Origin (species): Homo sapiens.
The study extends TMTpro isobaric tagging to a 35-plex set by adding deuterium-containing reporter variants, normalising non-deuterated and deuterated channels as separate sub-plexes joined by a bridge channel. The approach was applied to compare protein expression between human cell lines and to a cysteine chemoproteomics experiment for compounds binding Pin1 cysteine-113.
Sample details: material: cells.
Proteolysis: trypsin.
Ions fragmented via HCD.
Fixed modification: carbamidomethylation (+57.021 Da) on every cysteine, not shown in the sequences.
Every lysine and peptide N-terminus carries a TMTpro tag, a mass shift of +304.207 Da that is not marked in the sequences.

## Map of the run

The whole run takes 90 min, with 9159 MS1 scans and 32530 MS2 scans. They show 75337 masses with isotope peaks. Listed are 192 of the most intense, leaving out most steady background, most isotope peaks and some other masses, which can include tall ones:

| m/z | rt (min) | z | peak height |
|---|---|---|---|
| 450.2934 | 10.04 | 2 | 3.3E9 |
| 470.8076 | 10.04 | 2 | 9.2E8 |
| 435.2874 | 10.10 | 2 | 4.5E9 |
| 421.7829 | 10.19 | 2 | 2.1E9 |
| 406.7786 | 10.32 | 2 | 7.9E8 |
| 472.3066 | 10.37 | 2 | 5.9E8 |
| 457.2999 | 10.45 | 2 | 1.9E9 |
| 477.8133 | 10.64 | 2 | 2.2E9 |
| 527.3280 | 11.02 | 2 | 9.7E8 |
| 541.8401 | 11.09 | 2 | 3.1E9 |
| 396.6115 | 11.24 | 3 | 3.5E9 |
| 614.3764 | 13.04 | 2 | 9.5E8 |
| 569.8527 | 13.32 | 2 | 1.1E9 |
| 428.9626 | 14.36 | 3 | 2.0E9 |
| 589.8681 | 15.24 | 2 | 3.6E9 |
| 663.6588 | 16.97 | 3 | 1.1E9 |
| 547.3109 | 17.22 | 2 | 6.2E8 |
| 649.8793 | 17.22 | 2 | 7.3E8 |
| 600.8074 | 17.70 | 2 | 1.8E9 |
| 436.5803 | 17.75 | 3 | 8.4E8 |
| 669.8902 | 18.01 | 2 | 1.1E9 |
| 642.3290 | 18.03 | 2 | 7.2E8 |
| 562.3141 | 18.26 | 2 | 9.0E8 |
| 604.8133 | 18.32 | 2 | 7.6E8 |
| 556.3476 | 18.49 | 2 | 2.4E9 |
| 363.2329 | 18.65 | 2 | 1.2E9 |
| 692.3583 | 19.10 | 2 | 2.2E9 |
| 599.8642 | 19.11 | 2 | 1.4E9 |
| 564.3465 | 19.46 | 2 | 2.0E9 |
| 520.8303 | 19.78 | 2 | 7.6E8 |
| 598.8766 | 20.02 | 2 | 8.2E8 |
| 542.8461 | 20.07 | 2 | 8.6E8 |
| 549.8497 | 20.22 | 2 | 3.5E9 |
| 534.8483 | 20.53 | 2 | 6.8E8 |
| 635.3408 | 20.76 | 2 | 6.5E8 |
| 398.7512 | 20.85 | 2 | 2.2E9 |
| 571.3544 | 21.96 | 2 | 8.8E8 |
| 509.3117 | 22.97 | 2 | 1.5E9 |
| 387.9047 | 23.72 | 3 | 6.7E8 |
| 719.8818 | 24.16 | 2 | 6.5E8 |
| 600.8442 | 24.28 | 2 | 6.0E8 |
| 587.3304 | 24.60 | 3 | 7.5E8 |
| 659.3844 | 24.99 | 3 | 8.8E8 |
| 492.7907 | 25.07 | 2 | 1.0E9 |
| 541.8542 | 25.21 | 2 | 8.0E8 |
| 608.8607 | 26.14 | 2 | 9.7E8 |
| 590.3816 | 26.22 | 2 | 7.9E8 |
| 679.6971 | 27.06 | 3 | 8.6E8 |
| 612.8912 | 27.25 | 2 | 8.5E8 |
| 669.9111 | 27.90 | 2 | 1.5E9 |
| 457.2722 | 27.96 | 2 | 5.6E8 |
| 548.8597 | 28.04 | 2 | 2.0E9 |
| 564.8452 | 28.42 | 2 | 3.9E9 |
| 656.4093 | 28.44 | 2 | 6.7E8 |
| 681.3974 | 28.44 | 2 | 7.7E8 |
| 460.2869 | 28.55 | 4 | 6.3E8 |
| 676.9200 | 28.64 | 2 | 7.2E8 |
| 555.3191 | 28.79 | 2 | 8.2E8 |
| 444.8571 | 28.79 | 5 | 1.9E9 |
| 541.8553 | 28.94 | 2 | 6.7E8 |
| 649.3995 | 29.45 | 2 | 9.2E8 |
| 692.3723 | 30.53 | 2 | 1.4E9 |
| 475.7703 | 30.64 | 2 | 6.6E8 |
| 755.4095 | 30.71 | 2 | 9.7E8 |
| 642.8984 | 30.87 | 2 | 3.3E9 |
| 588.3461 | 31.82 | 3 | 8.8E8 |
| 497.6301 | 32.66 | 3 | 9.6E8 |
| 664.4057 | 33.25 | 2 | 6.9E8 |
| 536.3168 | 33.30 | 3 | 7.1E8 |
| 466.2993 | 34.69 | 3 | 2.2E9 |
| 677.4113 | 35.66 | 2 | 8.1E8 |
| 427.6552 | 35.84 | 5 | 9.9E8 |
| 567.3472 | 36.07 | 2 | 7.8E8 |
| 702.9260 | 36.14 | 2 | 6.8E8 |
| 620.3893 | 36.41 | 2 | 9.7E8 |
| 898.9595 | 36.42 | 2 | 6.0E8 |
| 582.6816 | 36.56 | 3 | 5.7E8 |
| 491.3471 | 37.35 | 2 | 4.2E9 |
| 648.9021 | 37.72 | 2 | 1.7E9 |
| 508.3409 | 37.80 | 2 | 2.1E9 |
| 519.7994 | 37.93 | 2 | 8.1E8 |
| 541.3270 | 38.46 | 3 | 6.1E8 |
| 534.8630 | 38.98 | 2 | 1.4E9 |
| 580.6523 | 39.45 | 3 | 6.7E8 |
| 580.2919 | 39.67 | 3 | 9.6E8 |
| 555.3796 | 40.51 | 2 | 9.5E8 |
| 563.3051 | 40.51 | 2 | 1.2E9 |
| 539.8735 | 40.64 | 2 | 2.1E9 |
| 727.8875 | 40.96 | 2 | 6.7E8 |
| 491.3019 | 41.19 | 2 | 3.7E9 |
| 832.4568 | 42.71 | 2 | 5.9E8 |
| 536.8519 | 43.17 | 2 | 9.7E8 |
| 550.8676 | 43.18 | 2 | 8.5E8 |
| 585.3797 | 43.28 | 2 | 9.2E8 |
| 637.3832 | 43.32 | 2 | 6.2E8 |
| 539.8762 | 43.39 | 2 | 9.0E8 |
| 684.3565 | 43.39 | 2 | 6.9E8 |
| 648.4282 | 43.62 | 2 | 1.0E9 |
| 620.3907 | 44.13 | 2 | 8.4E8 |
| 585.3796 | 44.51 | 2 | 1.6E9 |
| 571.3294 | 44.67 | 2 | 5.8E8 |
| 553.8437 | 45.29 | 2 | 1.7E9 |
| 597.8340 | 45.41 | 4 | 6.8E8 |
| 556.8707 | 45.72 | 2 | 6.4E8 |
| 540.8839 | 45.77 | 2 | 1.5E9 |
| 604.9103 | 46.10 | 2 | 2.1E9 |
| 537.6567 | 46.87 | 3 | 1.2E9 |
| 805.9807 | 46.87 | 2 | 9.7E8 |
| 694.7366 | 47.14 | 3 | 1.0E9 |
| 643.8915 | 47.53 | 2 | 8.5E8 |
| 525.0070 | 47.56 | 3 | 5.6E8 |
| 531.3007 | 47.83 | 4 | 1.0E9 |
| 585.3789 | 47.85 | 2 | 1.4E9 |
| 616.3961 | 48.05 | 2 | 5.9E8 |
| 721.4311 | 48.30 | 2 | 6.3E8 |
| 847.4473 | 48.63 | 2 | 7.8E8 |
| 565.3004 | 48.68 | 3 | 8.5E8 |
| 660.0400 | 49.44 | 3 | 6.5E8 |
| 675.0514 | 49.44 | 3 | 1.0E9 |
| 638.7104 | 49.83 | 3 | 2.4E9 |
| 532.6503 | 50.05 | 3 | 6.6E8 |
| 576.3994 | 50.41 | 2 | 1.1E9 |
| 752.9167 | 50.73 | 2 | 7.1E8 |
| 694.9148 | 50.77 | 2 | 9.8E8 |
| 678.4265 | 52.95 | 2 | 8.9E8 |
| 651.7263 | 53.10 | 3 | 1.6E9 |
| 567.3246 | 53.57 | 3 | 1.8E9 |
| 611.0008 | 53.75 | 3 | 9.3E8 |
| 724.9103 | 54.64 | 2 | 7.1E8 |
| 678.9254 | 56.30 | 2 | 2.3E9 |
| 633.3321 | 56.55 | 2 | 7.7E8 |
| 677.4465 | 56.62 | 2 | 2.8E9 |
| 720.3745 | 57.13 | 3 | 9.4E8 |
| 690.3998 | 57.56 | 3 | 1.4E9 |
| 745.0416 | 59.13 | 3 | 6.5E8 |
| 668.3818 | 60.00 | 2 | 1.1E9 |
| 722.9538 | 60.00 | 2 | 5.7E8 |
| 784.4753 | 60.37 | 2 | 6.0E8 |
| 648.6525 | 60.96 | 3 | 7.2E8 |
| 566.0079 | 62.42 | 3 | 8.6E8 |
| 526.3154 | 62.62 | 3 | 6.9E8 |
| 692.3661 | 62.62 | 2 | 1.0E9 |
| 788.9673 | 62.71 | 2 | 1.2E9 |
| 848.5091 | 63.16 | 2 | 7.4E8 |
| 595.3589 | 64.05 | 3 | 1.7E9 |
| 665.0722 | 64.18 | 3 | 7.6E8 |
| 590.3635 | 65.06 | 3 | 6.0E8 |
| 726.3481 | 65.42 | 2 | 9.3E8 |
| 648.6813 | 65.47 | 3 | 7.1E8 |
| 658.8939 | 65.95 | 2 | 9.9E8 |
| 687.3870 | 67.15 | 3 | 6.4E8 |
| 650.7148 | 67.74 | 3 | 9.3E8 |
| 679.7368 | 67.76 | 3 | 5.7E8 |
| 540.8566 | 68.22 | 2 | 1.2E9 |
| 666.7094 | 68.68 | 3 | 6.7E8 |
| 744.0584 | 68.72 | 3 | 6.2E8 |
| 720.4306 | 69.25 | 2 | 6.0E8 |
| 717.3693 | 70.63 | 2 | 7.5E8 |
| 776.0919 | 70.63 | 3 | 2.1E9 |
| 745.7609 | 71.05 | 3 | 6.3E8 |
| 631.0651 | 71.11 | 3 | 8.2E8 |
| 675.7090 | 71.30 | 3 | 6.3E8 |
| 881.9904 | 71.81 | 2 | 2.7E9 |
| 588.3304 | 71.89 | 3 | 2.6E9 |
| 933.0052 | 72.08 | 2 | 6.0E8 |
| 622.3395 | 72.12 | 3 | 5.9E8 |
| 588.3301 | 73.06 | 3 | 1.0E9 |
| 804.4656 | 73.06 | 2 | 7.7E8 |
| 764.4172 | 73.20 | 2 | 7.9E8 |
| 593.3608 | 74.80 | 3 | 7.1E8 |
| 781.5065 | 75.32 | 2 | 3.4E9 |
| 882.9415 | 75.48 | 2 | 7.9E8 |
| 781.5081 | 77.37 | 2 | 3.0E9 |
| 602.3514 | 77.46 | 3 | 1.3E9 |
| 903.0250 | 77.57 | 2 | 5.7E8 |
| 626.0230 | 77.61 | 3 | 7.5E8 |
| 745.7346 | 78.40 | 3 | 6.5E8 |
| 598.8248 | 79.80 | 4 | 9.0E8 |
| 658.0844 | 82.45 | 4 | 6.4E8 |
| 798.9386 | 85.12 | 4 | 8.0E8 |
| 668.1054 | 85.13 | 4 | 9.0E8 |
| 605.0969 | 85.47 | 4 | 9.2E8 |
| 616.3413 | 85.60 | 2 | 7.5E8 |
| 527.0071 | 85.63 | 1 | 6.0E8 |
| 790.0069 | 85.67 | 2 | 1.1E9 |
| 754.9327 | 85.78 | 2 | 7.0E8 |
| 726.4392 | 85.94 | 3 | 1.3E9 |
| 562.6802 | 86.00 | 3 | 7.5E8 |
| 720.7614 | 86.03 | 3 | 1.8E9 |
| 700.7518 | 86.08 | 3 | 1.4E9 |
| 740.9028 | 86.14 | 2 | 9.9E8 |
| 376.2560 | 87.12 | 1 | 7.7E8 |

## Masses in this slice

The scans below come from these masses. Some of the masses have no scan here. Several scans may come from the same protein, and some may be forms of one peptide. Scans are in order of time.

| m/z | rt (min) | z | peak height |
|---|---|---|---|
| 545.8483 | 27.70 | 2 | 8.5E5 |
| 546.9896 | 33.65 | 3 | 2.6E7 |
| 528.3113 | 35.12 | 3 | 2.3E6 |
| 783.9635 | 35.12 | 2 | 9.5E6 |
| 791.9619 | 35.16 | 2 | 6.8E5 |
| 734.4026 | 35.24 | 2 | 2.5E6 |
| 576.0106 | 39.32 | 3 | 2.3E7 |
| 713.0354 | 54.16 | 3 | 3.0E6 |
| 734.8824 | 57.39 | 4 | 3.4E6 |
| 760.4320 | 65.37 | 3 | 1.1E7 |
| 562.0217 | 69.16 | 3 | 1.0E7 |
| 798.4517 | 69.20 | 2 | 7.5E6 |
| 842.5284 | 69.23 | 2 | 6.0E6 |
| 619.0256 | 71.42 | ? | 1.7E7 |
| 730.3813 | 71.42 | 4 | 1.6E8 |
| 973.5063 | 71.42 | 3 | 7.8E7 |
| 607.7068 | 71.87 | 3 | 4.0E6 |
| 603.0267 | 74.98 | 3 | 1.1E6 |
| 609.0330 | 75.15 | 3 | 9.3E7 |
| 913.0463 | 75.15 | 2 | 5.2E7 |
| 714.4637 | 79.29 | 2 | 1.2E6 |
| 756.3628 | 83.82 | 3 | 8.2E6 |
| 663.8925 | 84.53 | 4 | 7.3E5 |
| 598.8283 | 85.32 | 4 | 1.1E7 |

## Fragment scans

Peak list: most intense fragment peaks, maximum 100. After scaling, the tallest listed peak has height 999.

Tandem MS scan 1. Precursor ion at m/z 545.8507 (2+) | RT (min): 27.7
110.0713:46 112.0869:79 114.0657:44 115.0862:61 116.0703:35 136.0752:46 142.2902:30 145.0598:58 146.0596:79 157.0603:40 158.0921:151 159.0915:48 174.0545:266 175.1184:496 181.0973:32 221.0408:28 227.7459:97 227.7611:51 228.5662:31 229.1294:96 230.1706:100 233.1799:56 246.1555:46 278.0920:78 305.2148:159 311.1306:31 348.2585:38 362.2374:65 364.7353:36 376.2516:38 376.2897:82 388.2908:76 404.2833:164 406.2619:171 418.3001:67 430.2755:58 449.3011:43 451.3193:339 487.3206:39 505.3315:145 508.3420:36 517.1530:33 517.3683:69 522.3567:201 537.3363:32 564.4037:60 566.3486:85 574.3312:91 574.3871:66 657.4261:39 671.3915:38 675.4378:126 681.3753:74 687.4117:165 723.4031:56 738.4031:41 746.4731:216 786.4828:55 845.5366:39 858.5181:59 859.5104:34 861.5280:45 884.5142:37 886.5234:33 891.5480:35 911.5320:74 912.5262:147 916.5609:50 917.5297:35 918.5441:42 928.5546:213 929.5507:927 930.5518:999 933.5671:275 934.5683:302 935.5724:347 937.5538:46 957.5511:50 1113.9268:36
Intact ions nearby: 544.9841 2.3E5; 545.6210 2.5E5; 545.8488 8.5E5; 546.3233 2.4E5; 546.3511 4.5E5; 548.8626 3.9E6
Identified fragments: immonium R-NH3 = 112.09; y1-NH3 = 158.09; y1 = 175.12; y2-NH3 = 229.13; y2 = 246.16; whole tag = 305.21; a1 = 376.29; b1 = 404.28; b2 = 517.37; prec-NH3++ = 537.34; y6 = 574.33; b3 = 574.39; b4-H2O = 657.43; b4 = 675.44; y7 = 687.41; b5 = 746.47; b6 = 845.54; b7 = 916.56
Best hit: VIGTAVAR (very strong)

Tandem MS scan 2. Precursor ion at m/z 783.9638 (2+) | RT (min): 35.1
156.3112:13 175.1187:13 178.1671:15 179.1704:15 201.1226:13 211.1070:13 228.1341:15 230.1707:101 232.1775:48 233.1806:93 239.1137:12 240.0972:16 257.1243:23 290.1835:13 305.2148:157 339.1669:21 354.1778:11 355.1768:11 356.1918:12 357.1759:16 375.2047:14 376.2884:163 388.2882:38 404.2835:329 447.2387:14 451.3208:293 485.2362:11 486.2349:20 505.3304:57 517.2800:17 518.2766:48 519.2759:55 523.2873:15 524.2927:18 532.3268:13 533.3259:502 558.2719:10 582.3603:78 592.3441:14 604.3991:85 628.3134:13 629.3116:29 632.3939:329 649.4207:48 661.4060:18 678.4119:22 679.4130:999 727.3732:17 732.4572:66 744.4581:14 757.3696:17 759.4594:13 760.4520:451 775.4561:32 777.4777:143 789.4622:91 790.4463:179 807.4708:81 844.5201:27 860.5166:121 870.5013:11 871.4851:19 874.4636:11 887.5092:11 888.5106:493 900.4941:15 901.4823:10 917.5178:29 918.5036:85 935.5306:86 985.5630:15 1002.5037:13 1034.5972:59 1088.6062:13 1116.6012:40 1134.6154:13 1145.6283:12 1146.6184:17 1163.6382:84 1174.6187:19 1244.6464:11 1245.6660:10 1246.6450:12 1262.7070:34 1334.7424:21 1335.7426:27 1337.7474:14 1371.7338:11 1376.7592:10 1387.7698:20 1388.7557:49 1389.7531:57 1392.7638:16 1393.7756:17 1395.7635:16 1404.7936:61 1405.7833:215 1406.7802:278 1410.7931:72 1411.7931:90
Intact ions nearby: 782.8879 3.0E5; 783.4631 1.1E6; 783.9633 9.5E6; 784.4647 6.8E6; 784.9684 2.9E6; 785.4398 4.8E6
Identified fragments: internal VQ = 228.13; internal QQ = 257.12; whole tag = 305.21; internal EVQ-H2O = 339.17; internal QQP = 354.18; internal VQQ = 356.19; internal EVQ = 357.18; a1 = 376.29; b1 = 404.28; y1 = 451.32; internal EVQQ = 485.24; a2 = 505.33; b2 = 533.33; y2 = 582.36; a3 = 604.40; b3 = 632.39; y3-H2O = 661.41; y3 = 679.41; a4 = 732.46; b4 = 760.45; prec-NH3++ = 775.46; y4-H2O = 789.46; y4-NH3 = 790.45; y4 = 807.47; a5 = 860.52; b5-H2O = 870.50; b5-NH3 = 871.49; b5 = 888.51; y5-NH3 = 918.50; y5 = 935.53; b6 = 985.56; y6 = 1034.60; a7 = 1088.61; b7 = 1116.60; y7-H2O = 1145.63; y7-NH3 = 1146.62; y7 = 1163.64
Best hit: VEVQQPMK (very strong)

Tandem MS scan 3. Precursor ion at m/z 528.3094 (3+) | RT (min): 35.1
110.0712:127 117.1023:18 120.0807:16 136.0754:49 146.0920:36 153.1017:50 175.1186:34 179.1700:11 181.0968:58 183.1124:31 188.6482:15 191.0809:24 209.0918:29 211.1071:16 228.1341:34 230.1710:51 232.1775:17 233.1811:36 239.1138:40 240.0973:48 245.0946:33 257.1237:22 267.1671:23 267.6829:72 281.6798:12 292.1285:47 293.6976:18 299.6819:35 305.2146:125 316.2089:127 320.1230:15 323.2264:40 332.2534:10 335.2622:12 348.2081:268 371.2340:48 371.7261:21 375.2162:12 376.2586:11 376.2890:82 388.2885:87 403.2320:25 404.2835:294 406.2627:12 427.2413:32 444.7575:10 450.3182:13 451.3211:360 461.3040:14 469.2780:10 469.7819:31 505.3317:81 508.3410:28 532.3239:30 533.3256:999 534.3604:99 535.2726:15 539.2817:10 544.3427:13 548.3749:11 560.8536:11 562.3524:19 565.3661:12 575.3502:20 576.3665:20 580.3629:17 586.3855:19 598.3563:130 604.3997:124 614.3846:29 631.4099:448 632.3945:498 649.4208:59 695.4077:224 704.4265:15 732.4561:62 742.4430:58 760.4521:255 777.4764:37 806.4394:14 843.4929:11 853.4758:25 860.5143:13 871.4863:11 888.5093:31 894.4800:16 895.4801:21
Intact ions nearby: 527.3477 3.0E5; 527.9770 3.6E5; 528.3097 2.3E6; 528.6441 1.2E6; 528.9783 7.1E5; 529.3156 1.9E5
Compared with scan 2, the neutral mass is about 15.99 Da heavier. The peaks in common include scan 2's b1, b2, b3, b4, b5 and y1. Shifted by that mass: scan 2's y2 to 598.36, y3 to 695.41.
Identified fragments: internal VQ = 228.13; internal PM[Oxidation] = 245.09; internal QQ = 257.12; y2-CH4SO++ = 267.68; y2++ = 299.68; whole tag = 305.21; y3-CH4SO++ = 316.21; y3++ = 348.21; a1 = 376.29; b1 = 404.28; y1 = 451.32; a2 = 505.33; b2 = 533.33; y2-CH4SO = 534.36; y2 = 598.36; a3 = 604.40; b3-H2O = 614.38; y3-CH4SO = 631.41; b3 = 632.39; y3 = 695.41; a4 = 732.46; b4-H2O = 742.44; b4 = 760.45; y4-NH3 = 806.44; a5 = 860.51; b5-NH3 = 871.49; b5 = 888.51
Best hit: VEVQQPM[Oxidation]K (very strong)

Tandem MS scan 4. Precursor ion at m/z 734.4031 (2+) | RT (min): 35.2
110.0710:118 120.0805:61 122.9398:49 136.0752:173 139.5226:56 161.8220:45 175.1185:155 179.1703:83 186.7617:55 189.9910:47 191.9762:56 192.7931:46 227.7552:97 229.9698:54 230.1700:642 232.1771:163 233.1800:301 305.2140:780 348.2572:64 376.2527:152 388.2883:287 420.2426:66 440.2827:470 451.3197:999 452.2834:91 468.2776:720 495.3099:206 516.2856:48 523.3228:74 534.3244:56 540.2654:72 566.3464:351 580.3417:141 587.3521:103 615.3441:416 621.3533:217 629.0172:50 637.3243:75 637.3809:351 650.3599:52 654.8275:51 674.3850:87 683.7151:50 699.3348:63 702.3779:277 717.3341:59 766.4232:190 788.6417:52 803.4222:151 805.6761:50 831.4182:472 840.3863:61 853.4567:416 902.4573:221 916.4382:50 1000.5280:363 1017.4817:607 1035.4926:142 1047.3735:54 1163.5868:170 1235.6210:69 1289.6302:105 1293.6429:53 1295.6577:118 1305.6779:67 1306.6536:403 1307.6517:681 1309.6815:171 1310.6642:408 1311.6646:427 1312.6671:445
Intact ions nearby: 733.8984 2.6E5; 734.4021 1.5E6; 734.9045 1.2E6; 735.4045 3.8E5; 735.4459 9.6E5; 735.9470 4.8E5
Identified fragments: immonium F = 120.08; immonium Y = 136.08; whole tag = 305.21; a1 = 440.28; y1 = 451.32; b1 = 468.28; y2 = 566.35; a2 = 587.35; b2 = 615.34; y3 = 637.38; a3 = 674.39; b3 = 702.38; y4 = 766.42; a4 = 803.42; b4 = 831.42; y5 = 853.46; b5 = 902.46; y6 = 1000.53; b6 = 1017.48
Best hit: YFSEADK (very strong)

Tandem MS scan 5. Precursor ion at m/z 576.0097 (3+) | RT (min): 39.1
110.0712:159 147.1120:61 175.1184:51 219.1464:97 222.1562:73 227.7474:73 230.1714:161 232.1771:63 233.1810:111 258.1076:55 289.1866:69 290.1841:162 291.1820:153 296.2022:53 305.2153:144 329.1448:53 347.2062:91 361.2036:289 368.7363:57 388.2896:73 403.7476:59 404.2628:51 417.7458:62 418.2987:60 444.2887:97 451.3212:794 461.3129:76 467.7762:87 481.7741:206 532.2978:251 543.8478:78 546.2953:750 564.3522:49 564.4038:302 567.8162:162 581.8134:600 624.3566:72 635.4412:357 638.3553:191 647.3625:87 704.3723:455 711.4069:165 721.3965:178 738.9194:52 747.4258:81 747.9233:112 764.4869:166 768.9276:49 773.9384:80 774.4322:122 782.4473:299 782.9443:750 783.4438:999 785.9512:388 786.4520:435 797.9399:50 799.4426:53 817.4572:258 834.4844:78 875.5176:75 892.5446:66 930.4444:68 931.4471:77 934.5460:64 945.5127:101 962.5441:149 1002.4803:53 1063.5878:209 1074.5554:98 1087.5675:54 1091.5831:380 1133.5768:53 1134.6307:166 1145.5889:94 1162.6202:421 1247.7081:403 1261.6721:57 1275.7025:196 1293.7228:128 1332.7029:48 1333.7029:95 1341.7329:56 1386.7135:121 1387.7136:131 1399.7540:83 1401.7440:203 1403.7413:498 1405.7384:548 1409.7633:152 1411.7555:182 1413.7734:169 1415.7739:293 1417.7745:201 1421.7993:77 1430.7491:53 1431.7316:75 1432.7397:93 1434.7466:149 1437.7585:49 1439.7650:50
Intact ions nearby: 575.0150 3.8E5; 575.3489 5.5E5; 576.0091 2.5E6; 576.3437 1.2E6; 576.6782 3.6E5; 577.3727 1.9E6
Identified fragments: whole tag = 305.22; internal QEA = 329.14; b3++ = 361.20; b4++ = 417.75; y1 = 451.32; b1 = 461.31; b5++ = 481.77; b6++ = 546.30; y2 = 564.40; b7++ = 581.81; y8-H2O++ = 624.36; y3 = 635.44; b8++ = 638.36; b3-NH3 = 704.37; b3 = 721.40; y4 = 764.49; b4-NH3 = 817.46; b4 = 834.48; y5-NH3 = 875.52; y5 = 892.54; a5 = 934.55; b5-NH3 = 945.51; b5 = 962.54; a6 = 1063.59; b6-NH3 = 1074.56; b6 = 1091.58; a7 = 1134.63; b7-NH3 = 1145.59; b7 = 1162.62; y8-H2O = 1247.71; b8 = 1275.70
Best hit: RMEIQEAIK (very strong)

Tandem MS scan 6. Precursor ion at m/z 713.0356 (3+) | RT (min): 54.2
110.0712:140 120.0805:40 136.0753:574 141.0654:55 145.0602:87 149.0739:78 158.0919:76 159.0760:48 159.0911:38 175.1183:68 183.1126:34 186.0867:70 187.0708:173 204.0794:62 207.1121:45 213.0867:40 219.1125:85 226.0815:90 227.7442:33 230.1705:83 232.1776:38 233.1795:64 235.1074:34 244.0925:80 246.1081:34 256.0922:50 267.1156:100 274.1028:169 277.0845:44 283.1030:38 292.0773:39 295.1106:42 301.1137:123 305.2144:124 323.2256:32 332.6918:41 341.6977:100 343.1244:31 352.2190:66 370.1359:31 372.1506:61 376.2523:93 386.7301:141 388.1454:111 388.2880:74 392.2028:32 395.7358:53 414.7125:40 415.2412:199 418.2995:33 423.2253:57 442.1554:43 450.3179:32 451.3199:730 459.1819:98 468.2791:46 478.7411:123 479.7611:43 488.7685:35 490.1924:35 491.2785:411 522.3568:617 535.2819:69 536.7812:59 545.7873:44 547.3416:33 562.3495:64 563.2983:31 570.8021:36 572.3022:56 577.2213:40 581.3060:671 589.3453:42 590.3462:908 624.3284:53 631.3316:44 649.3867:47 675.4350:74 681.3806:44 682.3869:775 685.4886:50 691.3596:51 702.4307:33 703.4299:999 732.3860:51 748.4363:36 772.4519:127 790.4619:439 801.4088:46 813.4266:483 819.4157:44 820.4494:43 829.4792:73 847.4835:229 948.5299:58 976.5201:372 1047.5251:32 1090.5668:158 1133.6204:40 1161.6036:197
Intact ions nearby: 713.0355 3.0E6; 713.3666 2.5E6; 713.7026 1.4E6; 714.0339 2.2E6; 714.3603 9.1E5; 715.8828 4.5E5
Identified fragments: immonium Y = 136.08; internal SG = 145.06; internal NA-CO = 158.09; internal GE-CO = 159.08; internal NA = 186.09; internal GE = 187.07; internal AY-CO = 207.11; internal EN-H2O = 226.08; internal AY = 235.11; internal EN = 244.09; internal SGE-H2O = 256.09; internal YM-CO = 267.12; internal SGE = 274.10; internal GEN-H2O = 283.10; internal MC = 292.08; internal YM = 295.11; internal GEN = 301.11; whole tag = 305.21; y3++ = 341.70; internal GENA = 372.15; b1 = 376.25; internal SGEN = 388.15; y1 = 451.32; b2 = 491.28; y2 = 522.36; a3 = 562.35; b3 = 590.35; a4 = 675.44; y3 = 682.39; b4 = 703.43; b5-H2O = 772.45; b5 = 790.46; y4 = 813.43; b6-H2O = 829.48; b6 = 847.48; a7 = 948.53; b7 = 976.52; y6 = 1047.53; b8 = 1090.57; b9 = 1161.60
Best hit: ADVLSGENAYMCAK (very strong)

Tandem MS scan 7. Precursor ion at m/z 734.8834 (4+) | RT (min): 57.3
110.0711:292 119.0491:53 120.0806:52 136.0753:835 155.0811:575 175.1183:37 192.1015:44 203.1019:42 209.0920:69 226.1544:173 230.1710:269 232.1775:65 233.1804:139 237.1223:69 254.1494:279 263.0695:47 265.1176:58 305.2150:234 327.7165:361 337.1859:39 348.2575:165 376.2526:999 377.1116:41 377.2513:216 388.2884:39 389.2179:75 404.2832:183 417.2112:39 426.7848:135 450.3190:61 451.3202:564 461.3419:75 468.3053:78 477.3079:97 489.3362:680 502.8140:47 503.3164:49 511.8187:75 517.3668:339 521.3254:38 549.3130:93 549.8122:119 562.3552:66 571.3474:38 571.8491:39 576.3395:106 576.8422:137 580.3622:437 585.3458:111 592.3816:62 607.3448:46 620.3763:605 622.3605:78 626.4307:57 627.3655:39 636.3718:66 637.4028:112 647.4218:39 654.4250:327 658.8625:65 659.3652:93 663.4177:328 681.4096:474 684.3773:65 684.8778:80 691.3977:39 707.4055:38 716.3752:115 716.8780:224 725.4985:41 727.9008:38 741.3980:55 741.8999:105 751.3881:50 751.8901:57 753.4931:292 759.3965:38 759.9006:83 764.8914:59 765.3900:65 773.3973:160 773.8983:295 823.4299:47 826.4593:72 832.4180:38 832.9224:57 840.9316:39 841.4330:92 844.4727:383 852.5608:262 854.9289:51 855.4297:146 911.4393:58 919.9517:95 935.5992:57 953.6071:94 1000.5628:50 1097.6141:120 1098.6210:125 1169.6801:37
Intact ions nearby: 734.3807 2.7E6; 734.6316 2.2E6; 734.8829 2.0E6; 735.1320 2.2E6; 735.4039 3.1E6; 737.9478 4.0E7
Identified fragments: immonium H = 110.07; immonium Y = 136.08; internal PG = 155.08; internal YT-CO = 237.12; internal PGV = 254.15; internal M[Oxidation]D = 263.07; internal YT = 265.12; whole tag = 305.22; b3++ = 327.72; internal M[Oxidation]DN = 377.11; b4++ = 377.25; b1 = 404.28; internal PGVY = 417.21; b5++ = 426.78; y1 = 451.32; b6-H2O++ = 468.31; b6++ = 477.31; b7-H2O++ = 511.82; b2 = 517.37; y7++ = 549.31; y7++ isotope = 549.81; y2-H2O = 562.36; b8-H2O++ = 576.34; b8-H2O++ isotope = 576.84; y2 = 580.36; b8++ = 585.35; a3 = 626.43; b3 = 654.43; b9++ = 658.86; b9++ isotope = 659.37; y3 = 681.41; b10++ = 716.38; b10++ isotope = 716.88; a4 = 725.50; b4 = 753.49; b11-NH3++ = 764.89; b11-NH3++ isotope = 765.39; b11++ = 773.40; b11++ isotope = 773.90; y4-H2O = 826.46; y4 = 844.47; b5 = 852.56; b12++ = 854.93; b12++ isotope = 855.43; b6-H2O = 935.60; b6 = 953.61; y6 = 1000.56; y7 = 1097.61; y7 isotope = 1098.62; b8 = 1169.68
Best hit: VIHVVTSEM[Oxidation]DNYEPGVYTEK picked at isotope +2 (very strong)

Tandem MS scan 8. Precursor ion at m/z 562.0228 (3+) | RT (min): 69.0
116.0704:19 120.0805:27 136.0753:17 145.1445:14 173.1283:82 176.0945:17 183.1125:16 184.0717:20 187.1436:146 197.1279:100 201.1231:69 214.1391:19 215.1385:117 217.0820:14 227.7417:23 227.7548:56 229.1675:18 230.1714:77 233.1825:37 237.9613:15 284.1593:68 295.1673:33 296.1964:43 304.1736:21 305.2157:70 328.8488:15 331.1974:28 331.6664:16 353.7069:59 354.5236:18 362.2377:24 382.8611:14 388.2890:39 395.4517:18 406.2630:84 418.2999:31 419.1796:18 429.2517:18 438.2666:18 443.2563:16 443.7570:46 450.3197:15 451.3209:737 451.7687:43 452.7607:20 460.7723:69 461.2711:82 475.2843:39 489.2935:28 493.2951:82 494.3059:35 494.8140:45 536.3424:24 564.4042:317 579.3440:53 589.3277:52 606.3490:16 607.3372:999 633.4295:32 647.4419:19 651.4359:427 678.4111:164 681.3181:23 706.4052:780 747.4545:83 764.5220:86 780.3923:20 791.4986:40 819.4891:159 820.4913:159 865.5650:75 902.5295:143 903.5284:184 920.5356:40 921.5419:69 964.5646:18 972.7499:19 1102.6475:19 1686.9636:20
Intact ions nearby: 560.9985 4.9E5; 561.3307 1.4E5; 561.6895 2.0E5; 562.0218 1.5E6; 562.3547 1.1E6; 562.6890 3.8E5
Identified fragments: internal LS-CO = 173.13; internal LS-H2O = 183.11; internal LT-CO = 187.14; internal LT-H2O = 197.13; internal LS = 201.12; internal LT = 215.14; whole tag = 305.22; b1 = 406.26; y1 = 451.32; b2-H2O = 475.28; b2 = 493.30; y2 = 564.40; a3 = 579.34; b3-H2O = 589.33; b3 = 607.34; y3-H2O = 633.43; y3 = 651.44; a4 = 678.41; b4 = 706.41; y4 = 764.52; a5 = 791.50; b5 = 819.49; b5 isotope = 820.49; y5 = 865.57; b6-H2O = 902.53; b6 = 920.54; b8-H2O = 1102.65
Best hit: TSNVLTLSLK (very strong)

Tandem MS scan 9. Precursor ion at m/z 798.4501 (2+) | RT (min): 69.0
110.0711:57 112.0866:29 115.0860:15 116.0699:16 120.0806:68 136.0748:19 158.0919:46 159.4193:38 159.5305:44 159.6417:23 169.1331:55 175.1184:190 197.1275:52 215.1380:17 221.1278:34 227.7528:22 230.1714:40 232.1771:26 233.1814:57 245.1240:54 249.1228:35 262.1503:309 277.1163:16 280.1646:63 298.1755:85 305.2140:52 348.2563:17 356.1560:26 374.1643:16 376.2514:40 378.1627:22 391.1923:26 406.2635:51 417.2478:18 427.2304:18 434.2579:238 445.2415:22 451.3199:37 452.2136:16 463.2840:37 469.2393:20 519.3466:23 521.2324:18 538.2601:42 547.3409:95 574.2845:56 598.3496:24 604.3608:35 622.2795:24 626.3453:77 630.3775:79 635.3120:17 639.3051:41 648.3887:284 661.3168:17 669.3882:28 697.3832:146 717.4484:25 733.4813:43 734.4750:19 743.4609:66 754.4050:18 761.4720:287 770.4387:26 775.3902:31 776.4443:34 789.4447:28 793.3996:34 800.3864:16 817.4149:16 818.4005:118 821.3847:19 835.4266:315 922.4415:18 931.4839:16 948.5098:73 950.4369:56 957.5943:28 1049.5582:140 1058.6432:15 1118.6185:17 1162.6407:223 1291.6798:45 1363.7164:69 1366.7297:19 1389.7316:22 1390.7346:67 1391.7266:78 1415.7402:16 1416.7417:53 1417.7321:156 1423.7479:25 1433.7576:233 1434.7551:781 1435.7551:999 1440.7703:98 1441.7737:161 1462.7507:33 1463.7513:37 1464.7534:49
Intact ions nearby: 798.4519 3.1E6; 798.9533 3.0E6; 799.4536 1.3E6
Identified fragments: immonium R-NH3 = 112.09; immonium F = 120.08; y1-NH3 = 158.09; y1 = 175.12; y2-NH3 = 245.12; y2 = 262.15; internal PVT-H2O = 280.16; internal PVT = 298.18; whole tag = 305.21; y3-NH3 = 374.16; internal TFE = 378.16; y3 = 391.19; a1 = 406.26; b1 = 434.26; internal PVTF = 445.24; a2 = 519.35; y4-NH3 = 521.23; y4 = 538.26; b2 = 547.34; internal PVTFE = 574.28; y5-NH3 = 622.28; b3-H2O = 630.38; y5 = 639.31; b3 = 648.39; internal PVTFES = 661.32; b4-H2O = 743.46; b4 = 761.47; prec-H2O++ = 789.44; y7-H2O = 817.41; y7-NH3 = 818.40; y7 = 835.43; y8-NH3 = 931.48; y8 = 948.51; b6 = 957.59; y9 = 1049.56; b7 = 1058.64; y10 = 1162.64
Best hit: EITIPVTFESR (very strong)

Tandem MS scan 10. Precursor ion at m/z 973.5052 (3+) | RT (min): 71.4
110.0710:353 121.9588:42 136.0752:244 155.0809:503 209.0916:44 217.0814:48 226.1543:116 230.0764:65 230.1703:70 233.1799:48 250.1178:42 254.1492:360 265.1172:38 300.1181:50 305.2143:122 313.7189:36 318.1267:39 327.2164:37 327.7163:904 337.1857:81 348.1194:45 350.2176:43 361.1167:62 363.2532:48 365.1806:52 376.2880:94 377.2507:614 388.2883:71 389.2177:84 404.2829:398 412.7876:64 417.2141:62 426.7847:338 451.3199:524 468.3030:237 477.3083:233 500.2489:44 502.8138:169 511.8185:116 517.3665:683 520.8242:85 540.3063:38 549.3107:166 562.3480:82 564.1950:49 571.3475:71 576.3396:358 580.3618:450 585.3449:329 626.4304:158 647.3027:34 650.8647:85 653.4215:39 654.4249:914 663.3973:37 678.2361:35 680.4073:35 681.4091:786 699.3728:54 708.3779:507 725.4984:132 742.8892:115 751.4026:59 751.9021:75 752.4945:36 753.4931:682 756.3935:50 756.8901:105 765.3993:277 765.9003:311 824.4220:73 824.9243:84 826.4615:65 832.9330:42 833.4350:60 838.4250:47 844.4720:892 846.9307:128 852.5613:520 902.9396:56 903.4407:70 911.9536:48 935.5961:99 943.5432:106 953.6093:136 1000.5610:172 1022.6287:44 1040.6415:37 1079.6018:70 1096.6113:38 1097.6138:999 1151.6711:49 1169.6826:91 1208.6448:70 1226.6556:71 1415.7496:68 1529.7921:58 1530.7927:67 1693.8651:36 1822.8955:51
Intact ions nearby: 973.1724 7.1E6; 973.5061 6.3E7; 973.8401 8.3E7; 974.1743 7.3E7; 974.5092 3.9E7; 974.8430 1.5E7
Identified fragments: immonium H = 110.07; immonium Y = 136.08; internal PG = 155.08; internal SE = 217.08; internal DN = 230.08; internal PGV = 254.15; internal YT = 265.12; internal TSE-H2O = 300.12; whole tag = 305.21; internal TSE = 318.13; b3++ = 327.72; internal SEM = 348.12; internal IHV = 350.22; internal MDN = 361.12; a1 = 376.29; b4++ = 377.25; b1 = 404.28; internal PGVY = 417.21; b5++ = 426.78; y1 = 451.32; b6-H2O++ = 468.30; b6++ = 477.31; b7-H2O++ = 511.82; b2 = 517.37; b7++ = 520.82; y7-H2O++ = 540.31; y7++ = 549.31; y2-H2O = 562.35; b8-H2O++ = 576.34; y2 = 580.36; b8++ = 585.34; a3 = 626.43; internal PGVYTE = 647.30; b9++ = 650.86; b3 = 654.42; y3-H2O = 663.40; y3 = 681.41; b10-H2O++ = 699.37; b10++ = 708.38; a4 = 725.50; b4 = 753.49; b11-H2O++ = 756.39; b11-NH3++ = 756.89; b11++ = 765.40; b11++ isotope = 765.90; y4-H2O = 826.46; b12-NH3++ = 838.43; y4 = 844.47; b12++ = 846.93; b5 = 852.56; b13-NH3++ = 902.94; b13-NH3++ isotope = 903.44; b6-H2O = 935.60; y5 = 943.54; b6 = 953.61; y6 = 1000.56; b7-H2O = 1022.63; b7 = 1040.64; y7-H2O = 1079.60; y7 = 1097.61; b8-H2O = 1151.67; b8 = 1169.68; y8-H2O = 1208.64; y8 = 1226.66; b10 = 1415.75; b11 = 1529.79; b11 isotope = 1530.79
Best hit: VIHVVTSEMDNYEPGVYTEK (very strong)

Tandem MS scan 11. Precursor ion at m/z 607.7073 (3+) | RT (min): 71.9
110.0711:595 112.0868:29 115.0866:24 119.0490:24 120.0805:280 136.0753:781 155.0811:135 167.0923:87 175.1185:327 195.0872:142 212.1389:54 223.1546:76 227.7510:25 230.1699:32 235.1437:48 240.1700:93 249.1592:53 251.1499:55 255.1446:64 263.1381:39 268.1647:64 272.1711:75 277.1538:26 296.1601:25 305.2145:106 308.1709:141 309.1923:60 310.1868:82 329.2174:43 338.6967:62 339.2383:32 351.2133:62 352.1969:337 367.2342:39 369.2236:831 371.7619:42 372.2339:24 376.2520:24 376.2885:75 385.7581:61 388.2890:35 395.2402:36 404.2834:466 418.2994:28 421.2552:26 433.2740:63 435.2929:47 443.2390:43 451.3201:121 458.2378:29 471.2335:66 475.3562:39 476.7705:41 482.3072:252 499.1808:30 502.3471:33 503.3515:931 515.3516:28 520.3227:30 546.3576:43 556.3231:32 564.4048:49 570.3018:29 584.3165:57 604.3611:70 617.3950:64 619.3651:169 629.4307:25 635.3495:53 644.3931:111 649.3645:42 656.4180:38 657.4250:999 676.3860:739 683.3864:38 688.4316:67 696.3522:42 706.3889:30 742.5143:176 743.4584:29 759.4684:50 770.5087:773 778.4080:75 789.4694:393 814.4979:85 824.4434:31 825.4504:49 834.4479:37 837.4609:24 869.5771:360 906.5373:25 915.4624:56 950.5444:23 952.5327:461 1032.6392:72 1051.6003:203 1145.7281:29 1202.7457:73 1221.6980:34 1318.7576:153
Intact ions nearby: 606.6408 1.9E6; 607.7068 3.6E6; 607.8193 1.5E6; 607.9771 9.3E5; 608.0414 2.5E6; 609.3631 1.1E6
Identified fragments: immonium H = 110.07; immonium R-NH3 = 112.09; immonium Y = 136.08; internal PG = 155.08; internal GH-CO = 167.09; y1 = 175.12; internal GH = 195.09; internal HI-CO = 223.15; internal VY-CO = 235.14; internal YL-CO = 249.16; internal HI = 251.15; y2-NH3 = 255.14; internal VY = 263.14; internal PGI = 268.16; y2 = 272.17; internal YL = 277.15; whole tag = 305.21; internal LGH = 308.17; y5++ = 310.19; y6++ = 338.70; y3-H2O = 351.21; y3-NH3 = 352.20; internal VPGI = 367.23; y3 = 369.22; a1 = 376.29; y7++ = 395.24; b1 = 404.28; internal LGHI = 421.26; internal YLGH = 471.23; a2 = 475.36; y8++ = 476.77; y4 = 482.31; b2 = 503.35; y5 = 619.37; a4 = 629.43; b4 = 657.43; y6 = 676.39; a5 = 742.51; b5 = 770.51; y7 = 789.47; b6 = 869.58; y8 = 952.53; b7 = 1032.64; y9 = 1051.60; b8 = 1145.73; b9 = 1202.75; y11 = 1221.70; y12 = 1318.76
Best hit: VVPGIVYLGHIPPR (very strong)

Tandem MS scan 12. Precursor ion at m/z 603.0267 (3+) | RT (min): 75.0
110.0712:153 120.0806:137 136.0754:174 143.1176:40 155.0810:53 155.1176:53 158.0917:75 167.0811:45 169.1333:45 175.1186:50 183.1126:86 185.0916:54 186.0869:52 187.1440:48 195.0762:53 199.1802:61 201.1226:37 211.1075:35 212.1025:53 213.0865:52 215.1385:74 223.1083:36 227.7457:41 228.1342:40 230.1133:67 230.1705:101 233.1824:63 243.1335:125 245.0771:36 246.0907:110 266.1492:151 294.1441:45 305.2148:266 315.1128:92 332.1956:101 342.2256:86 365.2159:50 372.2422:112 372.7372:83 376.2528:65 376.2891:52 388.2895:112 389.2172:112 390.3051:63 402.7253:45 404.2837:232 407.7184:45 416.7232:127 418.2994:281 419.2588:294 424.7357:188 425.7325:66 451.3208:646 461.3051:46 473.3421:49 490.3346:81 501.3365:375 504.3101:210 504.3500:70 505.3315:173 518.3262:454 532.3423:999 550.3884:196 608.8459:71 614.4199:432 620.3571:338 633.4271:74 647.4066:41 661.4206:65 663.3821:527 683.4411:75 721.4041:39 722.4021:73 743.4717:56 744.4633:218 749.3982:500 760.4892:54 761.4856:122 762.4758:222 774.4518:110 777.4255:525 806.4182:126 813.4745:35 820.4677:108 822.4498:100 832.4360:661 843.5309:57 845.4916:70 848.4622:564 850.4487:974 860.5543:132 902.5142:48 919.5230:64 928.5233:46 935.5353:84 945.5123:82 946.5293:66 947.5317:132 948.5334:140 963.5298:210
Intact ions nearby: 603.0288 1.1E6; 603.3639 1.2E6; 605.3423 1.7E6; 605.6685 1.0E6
Identified fragments: whole tag = 305.21; y4-H2O++ = 372.24; y4-NH3++ = 372.74; b1 = 419.26; y1 = 451.32; a2 = 504.35; b2 = 532.34; y2 = 550.39; y3 = 633.43; b3 = 663.38; y4-H2O = 743.47; y4-NH3 = 744.46; y4 = 761.49; b4 = 777.43; a5 = 820.47; y5-NH3 = 843.53; b5 = 848.46; y5 = 860.55; b6 = 947.53; b6 isotope = 948.53
Best hit: NLMNAVVQT[Dehydrated]VK (strong)

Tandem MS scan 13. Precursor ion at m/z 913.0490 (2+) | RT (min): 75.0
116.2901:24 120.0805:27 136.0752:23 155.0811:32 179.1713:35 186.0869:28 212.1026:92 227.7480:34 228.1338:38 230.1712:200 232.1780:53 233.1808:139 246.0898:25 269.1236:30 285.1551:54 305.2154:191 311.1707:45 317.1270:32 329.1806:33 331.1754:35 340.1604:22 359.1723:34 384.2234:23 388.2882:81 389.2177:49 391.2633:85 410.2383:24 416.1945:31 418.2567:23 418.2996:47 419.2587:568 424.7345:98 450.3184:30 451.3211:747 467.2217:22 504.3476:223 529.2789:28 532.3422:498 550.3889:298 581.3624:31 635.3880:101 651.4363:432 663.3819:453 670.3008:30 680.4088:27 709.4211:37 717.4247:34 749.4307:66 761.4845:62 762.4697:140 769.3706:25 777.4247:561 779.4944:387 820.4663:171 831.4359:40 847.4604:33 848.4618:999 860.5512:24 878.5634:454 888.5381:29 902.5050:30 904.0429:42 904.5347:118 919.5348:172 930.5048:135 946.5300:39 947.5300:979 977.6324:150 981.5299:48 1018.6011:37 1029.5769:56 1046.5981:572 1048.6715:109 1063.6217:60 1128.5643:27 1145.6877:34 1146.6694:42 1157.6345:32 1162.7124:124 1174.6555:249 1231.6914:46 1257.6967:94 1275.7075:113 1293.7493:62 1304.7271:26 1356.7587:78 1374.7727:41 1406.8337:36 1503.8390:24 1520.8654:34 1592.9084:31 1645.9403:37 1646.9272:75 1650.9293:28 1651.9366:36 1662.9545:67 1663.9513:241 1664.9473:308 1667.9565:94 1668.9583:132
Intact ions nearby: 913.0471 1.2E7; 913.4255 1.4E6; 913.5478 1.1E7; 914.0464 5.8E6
Relative to scan 12, this peptide measures about 18.03 Da heavier. Recurring here: that scan's b1, b2, b3, b4, b5, b6, y1 and y2. Shifted by that mass: that scan's y3 to 651.44, y4 to 779.49, y5 to 878.56.
Identified fragments: internal NA = 186.09; internal VQ = 228.13; internal MN = 246.09; internal NAV = 285.16; whole tag = 305.22; internal VQT-H2O = 311.17; internal MNA = 317.13; internal VQT = 329.18; internal LMN = 359.17; internal NAVV = 384.22; a1 = 391.26; internal MNAV = 416.19; b1 = 419.26; y1 = 451.32; a2 = 504.35; b2 = 532.34; y2 = 550.39; a3 = 635.39; y3 = 651.44; b3 = 663.38; a4 = 749.43; y4-H2O = 761.48; y4-NH3 = 762.47; b4 = 777.42; y4 = 779.49; a5 = 820.47; b5-NH3 = 831.44; b5 = 848.46; y5-H2O = 860.55; y5 = 878.56; prec-H2O++ = 904.04; prec-NH3++ = 904.53; a6 = 919.53; b6-NH3 = 930.50; b6 = 947.53; y6 = 977.63; a7 = 1018.60; b7-NH3 = 1029.58; b7 = 1046.60; y7 = 1048.67; y8-NH3 = 1145.69; a8 = 1146.67; b8-NH3 = 1157.63; y8 = 1162.71; b8 = 1174.66; b9-H2O = 1257.70; b9 = 1275.71; y9 = 1293.75; b10-H2O = 1356.76; b10 = 1374.77; y10 = 1406.83
Best hit: NLMNAVVQTVK (very strong)

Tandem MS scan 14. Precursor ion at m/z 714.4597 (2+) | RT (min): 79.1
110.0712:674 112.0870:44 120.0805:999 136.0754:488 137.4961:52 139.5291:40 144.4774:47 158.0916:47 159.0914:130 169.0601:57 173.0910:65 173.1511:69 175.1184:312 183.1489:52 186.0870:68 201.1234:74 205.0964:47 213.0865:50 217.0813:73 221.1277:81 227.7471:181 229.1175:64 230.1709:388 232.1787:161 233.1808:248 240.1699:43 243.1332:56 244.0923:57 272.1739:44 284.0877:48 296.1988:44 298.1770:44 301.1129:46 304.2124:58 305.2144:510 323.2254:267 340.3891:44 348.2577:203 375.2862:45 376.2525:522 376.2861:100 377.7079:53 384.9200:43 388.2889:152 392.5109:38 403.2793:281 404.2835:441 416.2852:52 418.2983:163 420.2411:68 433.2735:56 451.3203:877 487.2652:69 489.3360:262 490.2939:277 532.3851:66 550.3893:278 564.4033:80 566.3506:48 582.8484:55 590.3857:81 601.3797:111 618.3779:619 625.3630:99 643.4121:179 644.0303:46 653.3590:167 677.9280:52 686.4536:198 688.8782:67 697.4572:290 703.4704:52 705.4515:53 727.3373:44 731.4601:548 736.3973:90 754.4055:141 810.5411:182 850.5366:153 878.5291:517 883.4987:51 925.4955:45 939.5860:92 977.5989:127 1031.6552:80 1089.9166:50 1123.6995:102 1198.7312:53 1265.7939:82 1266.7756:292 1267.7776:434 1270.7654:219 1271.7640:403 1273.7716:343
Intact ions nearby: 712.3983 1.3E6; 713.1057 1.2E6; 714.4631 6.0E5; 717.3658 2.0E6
Identified fragments: immonium F = 120.08; whole tag = 305.21; a1 = 348.26; b1 = 376.25; y1 = 451.32; b2 = 489.34; y2 = 550.39; a3 = 590.39; b3 = 618.38; y3 = 697.46; a4 = 703.47; prec-H2O++ = 705.45; b4 = 731.46; y4 = 810.54; a5 = 850.54; b5 = 878.53; y5 = 939.59; b6 = 977.60
Best hit: ALELFVK (very strong)

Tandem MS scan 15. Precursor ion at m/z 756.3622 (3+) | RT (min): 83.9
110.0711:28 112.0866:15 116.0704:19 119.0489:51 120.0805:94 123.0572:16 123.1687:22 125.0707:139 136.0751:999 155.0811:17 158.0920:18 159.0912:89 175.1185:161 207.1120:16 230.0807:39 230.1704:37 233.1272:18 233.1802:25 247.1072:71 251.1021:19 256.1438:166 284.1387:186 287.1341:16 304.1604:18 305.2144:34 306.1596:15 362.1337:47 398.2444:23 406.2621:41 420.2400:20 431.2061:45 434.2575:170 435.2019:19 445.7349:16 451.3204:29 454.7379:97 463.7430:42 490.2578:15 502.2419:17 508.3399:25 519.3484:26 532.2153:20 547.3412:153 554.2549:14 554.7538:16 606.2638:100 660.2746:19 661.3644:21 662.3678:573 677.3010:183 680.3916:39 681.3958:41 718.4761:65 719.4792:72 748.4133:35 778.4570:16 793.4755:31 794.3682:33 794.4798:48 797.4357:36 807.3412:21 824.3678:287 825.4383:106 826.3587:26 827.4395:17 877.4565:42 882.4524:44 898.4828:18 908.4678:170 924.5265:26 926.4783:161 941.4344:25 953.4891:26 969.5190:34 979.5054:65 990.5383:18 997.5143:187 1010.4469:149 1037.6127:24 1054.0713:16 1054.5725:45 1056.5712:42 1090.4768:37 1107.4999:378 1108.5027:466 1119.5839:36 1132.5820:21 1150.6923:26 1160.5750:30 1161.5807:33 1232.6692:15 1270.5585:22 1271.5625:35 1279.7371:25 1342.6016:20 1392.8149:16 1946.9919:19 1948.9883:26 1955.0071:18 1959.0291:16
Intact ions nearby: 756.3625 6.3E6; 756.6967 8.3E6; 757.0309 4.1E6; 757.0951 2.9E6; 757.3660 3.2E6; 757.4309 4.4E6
Identified fragments: immonium R-NH3 = 112.09; immonium F = 120.08; immonium Y = 136.08; y1-NH3 = 158.09; immonium W = 159.09; y1 = 175.12; internal PW-CO = 256.14; internal PW = 284.14; y2-NH3 = 287.13; y2 = 304.16; whole tag = 305.21; a1 = 406.26; internal PWF = 431.21; b1 = 434.26; y3 = 435.20; internal PWFA = 502.24; a2 = 519.35; y4-NH3 = 532.22; b2 = 547.34; y9++ = 554.25; y9++ isotope = 554.75; y5 = 606.26; y6-NH3 = 660.27; b3 = 662.37; y6 = 677.30; a4 = 797.44; y7-NH3 = 807.34; y7 = 824.37; b4 = 825.44; a5 = 898.48; b5-H2O = 908.47; b5 = 926.48; a6 = 969.52; b6-H2O = 979.51; b6 = 997.51; y8 = 1010.45; y9-NH3 = 1090.48; y9 = 1107.50; y9 isotope = 1108.50; a7 = 1132.58; b7 = 1160.58; b7 isotope = 1161.58; y10 = 1270.56
Best hit: EIDYTAYPWFAGNMER (very strong)

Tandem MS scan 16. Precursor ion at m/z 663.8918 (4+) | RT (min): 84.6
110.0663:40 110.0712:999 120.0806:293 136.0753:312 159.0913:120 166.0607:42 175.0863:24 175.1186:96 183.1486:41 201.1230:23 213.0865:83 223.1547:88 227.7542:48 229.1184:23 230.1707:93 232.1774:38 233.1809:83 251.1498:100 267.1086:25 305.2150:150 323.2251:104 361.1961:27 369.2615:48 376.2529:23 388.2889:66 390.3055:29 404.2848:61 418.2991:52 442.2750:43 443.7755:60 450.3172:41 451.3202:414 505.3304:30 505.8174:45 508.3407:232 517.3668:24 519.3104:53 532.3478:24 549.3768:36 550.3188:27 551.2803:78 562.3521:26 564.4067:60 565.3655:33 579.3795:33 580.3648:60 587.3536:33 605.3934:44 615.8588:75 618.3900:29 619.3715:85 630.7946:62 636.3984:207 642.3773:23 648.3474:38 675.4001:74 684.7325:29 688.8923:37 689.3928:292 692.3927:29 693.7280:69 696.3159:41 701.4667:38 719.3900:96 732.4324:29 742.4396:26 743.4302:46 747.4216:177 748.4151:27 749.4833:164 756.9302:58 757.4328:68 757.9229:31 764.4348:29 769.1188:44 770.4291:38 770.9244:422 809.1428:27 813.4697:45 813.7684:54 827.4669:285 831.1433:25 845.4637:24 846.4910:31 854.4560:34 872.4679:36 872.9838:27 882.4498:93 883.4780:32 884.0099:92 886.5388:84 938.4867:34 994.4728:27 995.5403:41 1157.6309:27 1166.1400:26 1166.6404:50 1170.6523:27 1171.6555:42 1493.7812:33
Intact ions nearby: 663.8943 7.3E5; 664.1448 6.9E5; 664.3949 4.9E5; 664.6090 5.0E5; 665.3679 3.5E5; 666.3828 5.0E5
Identified fragments: immonium H = 110.07; immonium F = 120.08; immonium Y = 136.08; immonium W = 159.09; internal IH-CO = 223.15; internal IH = 251.15; whole tag = 305.22; b1++ = 369.26; y5++ = 443.78; y1 = 451.32; b3++ = 505.82; y2 = 508.34; b4++ = 587.35; b5++ = 615.86; y3-H2O = 618.39; y3-NH3 = 619.37; y3 = 636.40; b6++ = 689.39; y4 = 749.48; b7++ = 770.92; b8++ = 827.47; b9++ = 884.01; y5 = 886.54
Best hit: KWSYGFYLIHLQGK (very strong)

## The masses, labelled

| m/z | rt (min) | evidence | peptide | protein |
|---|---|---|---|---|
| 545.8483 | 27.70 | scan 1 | VIGTAVAR | VAV2 (or a close relative) |
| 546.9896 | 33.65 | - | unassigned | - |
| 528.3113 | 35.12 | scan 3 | VEVQQPM[Oxidation]K | VAV2 (or a close relative) |
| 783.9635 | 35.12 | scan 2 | VEVQQPMK | VAV2 (or a close relative) |
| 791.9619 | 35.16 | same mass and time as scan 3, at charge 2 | VEVQQPM[Oxidation]K | VAV2 (or a close relative) |
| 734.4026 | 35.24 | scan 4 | YFSEADK | IMPDH2 |
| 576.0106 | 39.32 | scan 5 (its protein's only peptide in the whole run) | RMEIQEAIK | SMARCD2 (rests on one peptide) |
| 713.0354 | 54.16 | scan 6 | ADVLSGENAYMCAK | USP36 |
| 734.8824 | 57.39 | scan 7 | VIHVVTSEM[Oxidation]DNYEPGVYTEK picked at isotope +2 | CTNNA1 |
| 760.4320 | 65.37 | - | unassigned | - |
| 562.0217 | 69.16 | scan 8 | TSNVLTLSLK | USP36 |
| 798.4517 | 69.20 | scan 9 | EITIPVTFESR | HSPB1 |
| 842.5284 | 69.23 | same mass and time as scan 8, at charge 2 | TSNVLTLSLK | USP36 |
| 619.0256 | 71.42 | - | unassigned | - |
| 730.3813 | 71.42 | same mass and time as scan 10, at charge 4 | VIHVVTSEMDNYEPGVYTEK | CTNNA1 |
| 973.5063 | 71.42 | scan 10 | VIHVVTSEMDNYEPGVYTEK | CTNNA1 |
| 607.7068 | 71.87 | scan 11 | VVPGIVYLGHIPPR | ABT1 |
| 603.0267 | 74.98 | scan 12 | NLMNAVVQT[Dehydrated]VK | CTNNA1 (or a close relative) |
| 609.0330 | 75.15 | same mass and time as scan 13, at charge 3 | NLMNAVVQTVK | CTNNA1 (or a close relative) |
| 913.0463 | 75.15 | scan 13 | NLMNAVVQTVK | CTNNA1 (or a close relative) |
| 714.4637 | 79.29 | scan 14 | ALELFVK | USP36 |
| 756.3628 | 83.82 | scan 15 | EIDYTAYPWFAGNMER | VAV2 (or a close relative) |
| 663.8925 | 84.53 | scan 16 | KWSYGFYLIHLQGK | VAV2 (or a close relative) |
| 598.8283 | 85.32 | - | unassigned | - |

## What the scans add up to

- Scans 1, 2, 3, 15 and 16: 4 peptides of Isoform 2 of Guanine nucleotide exchange factor VAV2 (VAV2, P52735-2). These scans cover residues 178-185, 464-477, 655-670 and 807-814 of its 868 residues. Each could also come from a close relative.
- Scans 6, 8 and 14: 3 peptides of Ubiquitin carboxyl-terminal hydrolase 36 (USP36, Q9P275). These scans cover residues 284-304 and 320-329 of its 1123 residues.
- Scans 7, 10, 12 and 13: 2 peptides of Catenin alpha-1 (CTNNA1, P35221). These scans cover residues 552-571 and 824-834 of its 906 residues. 1 of the peptides could also come from a close relative.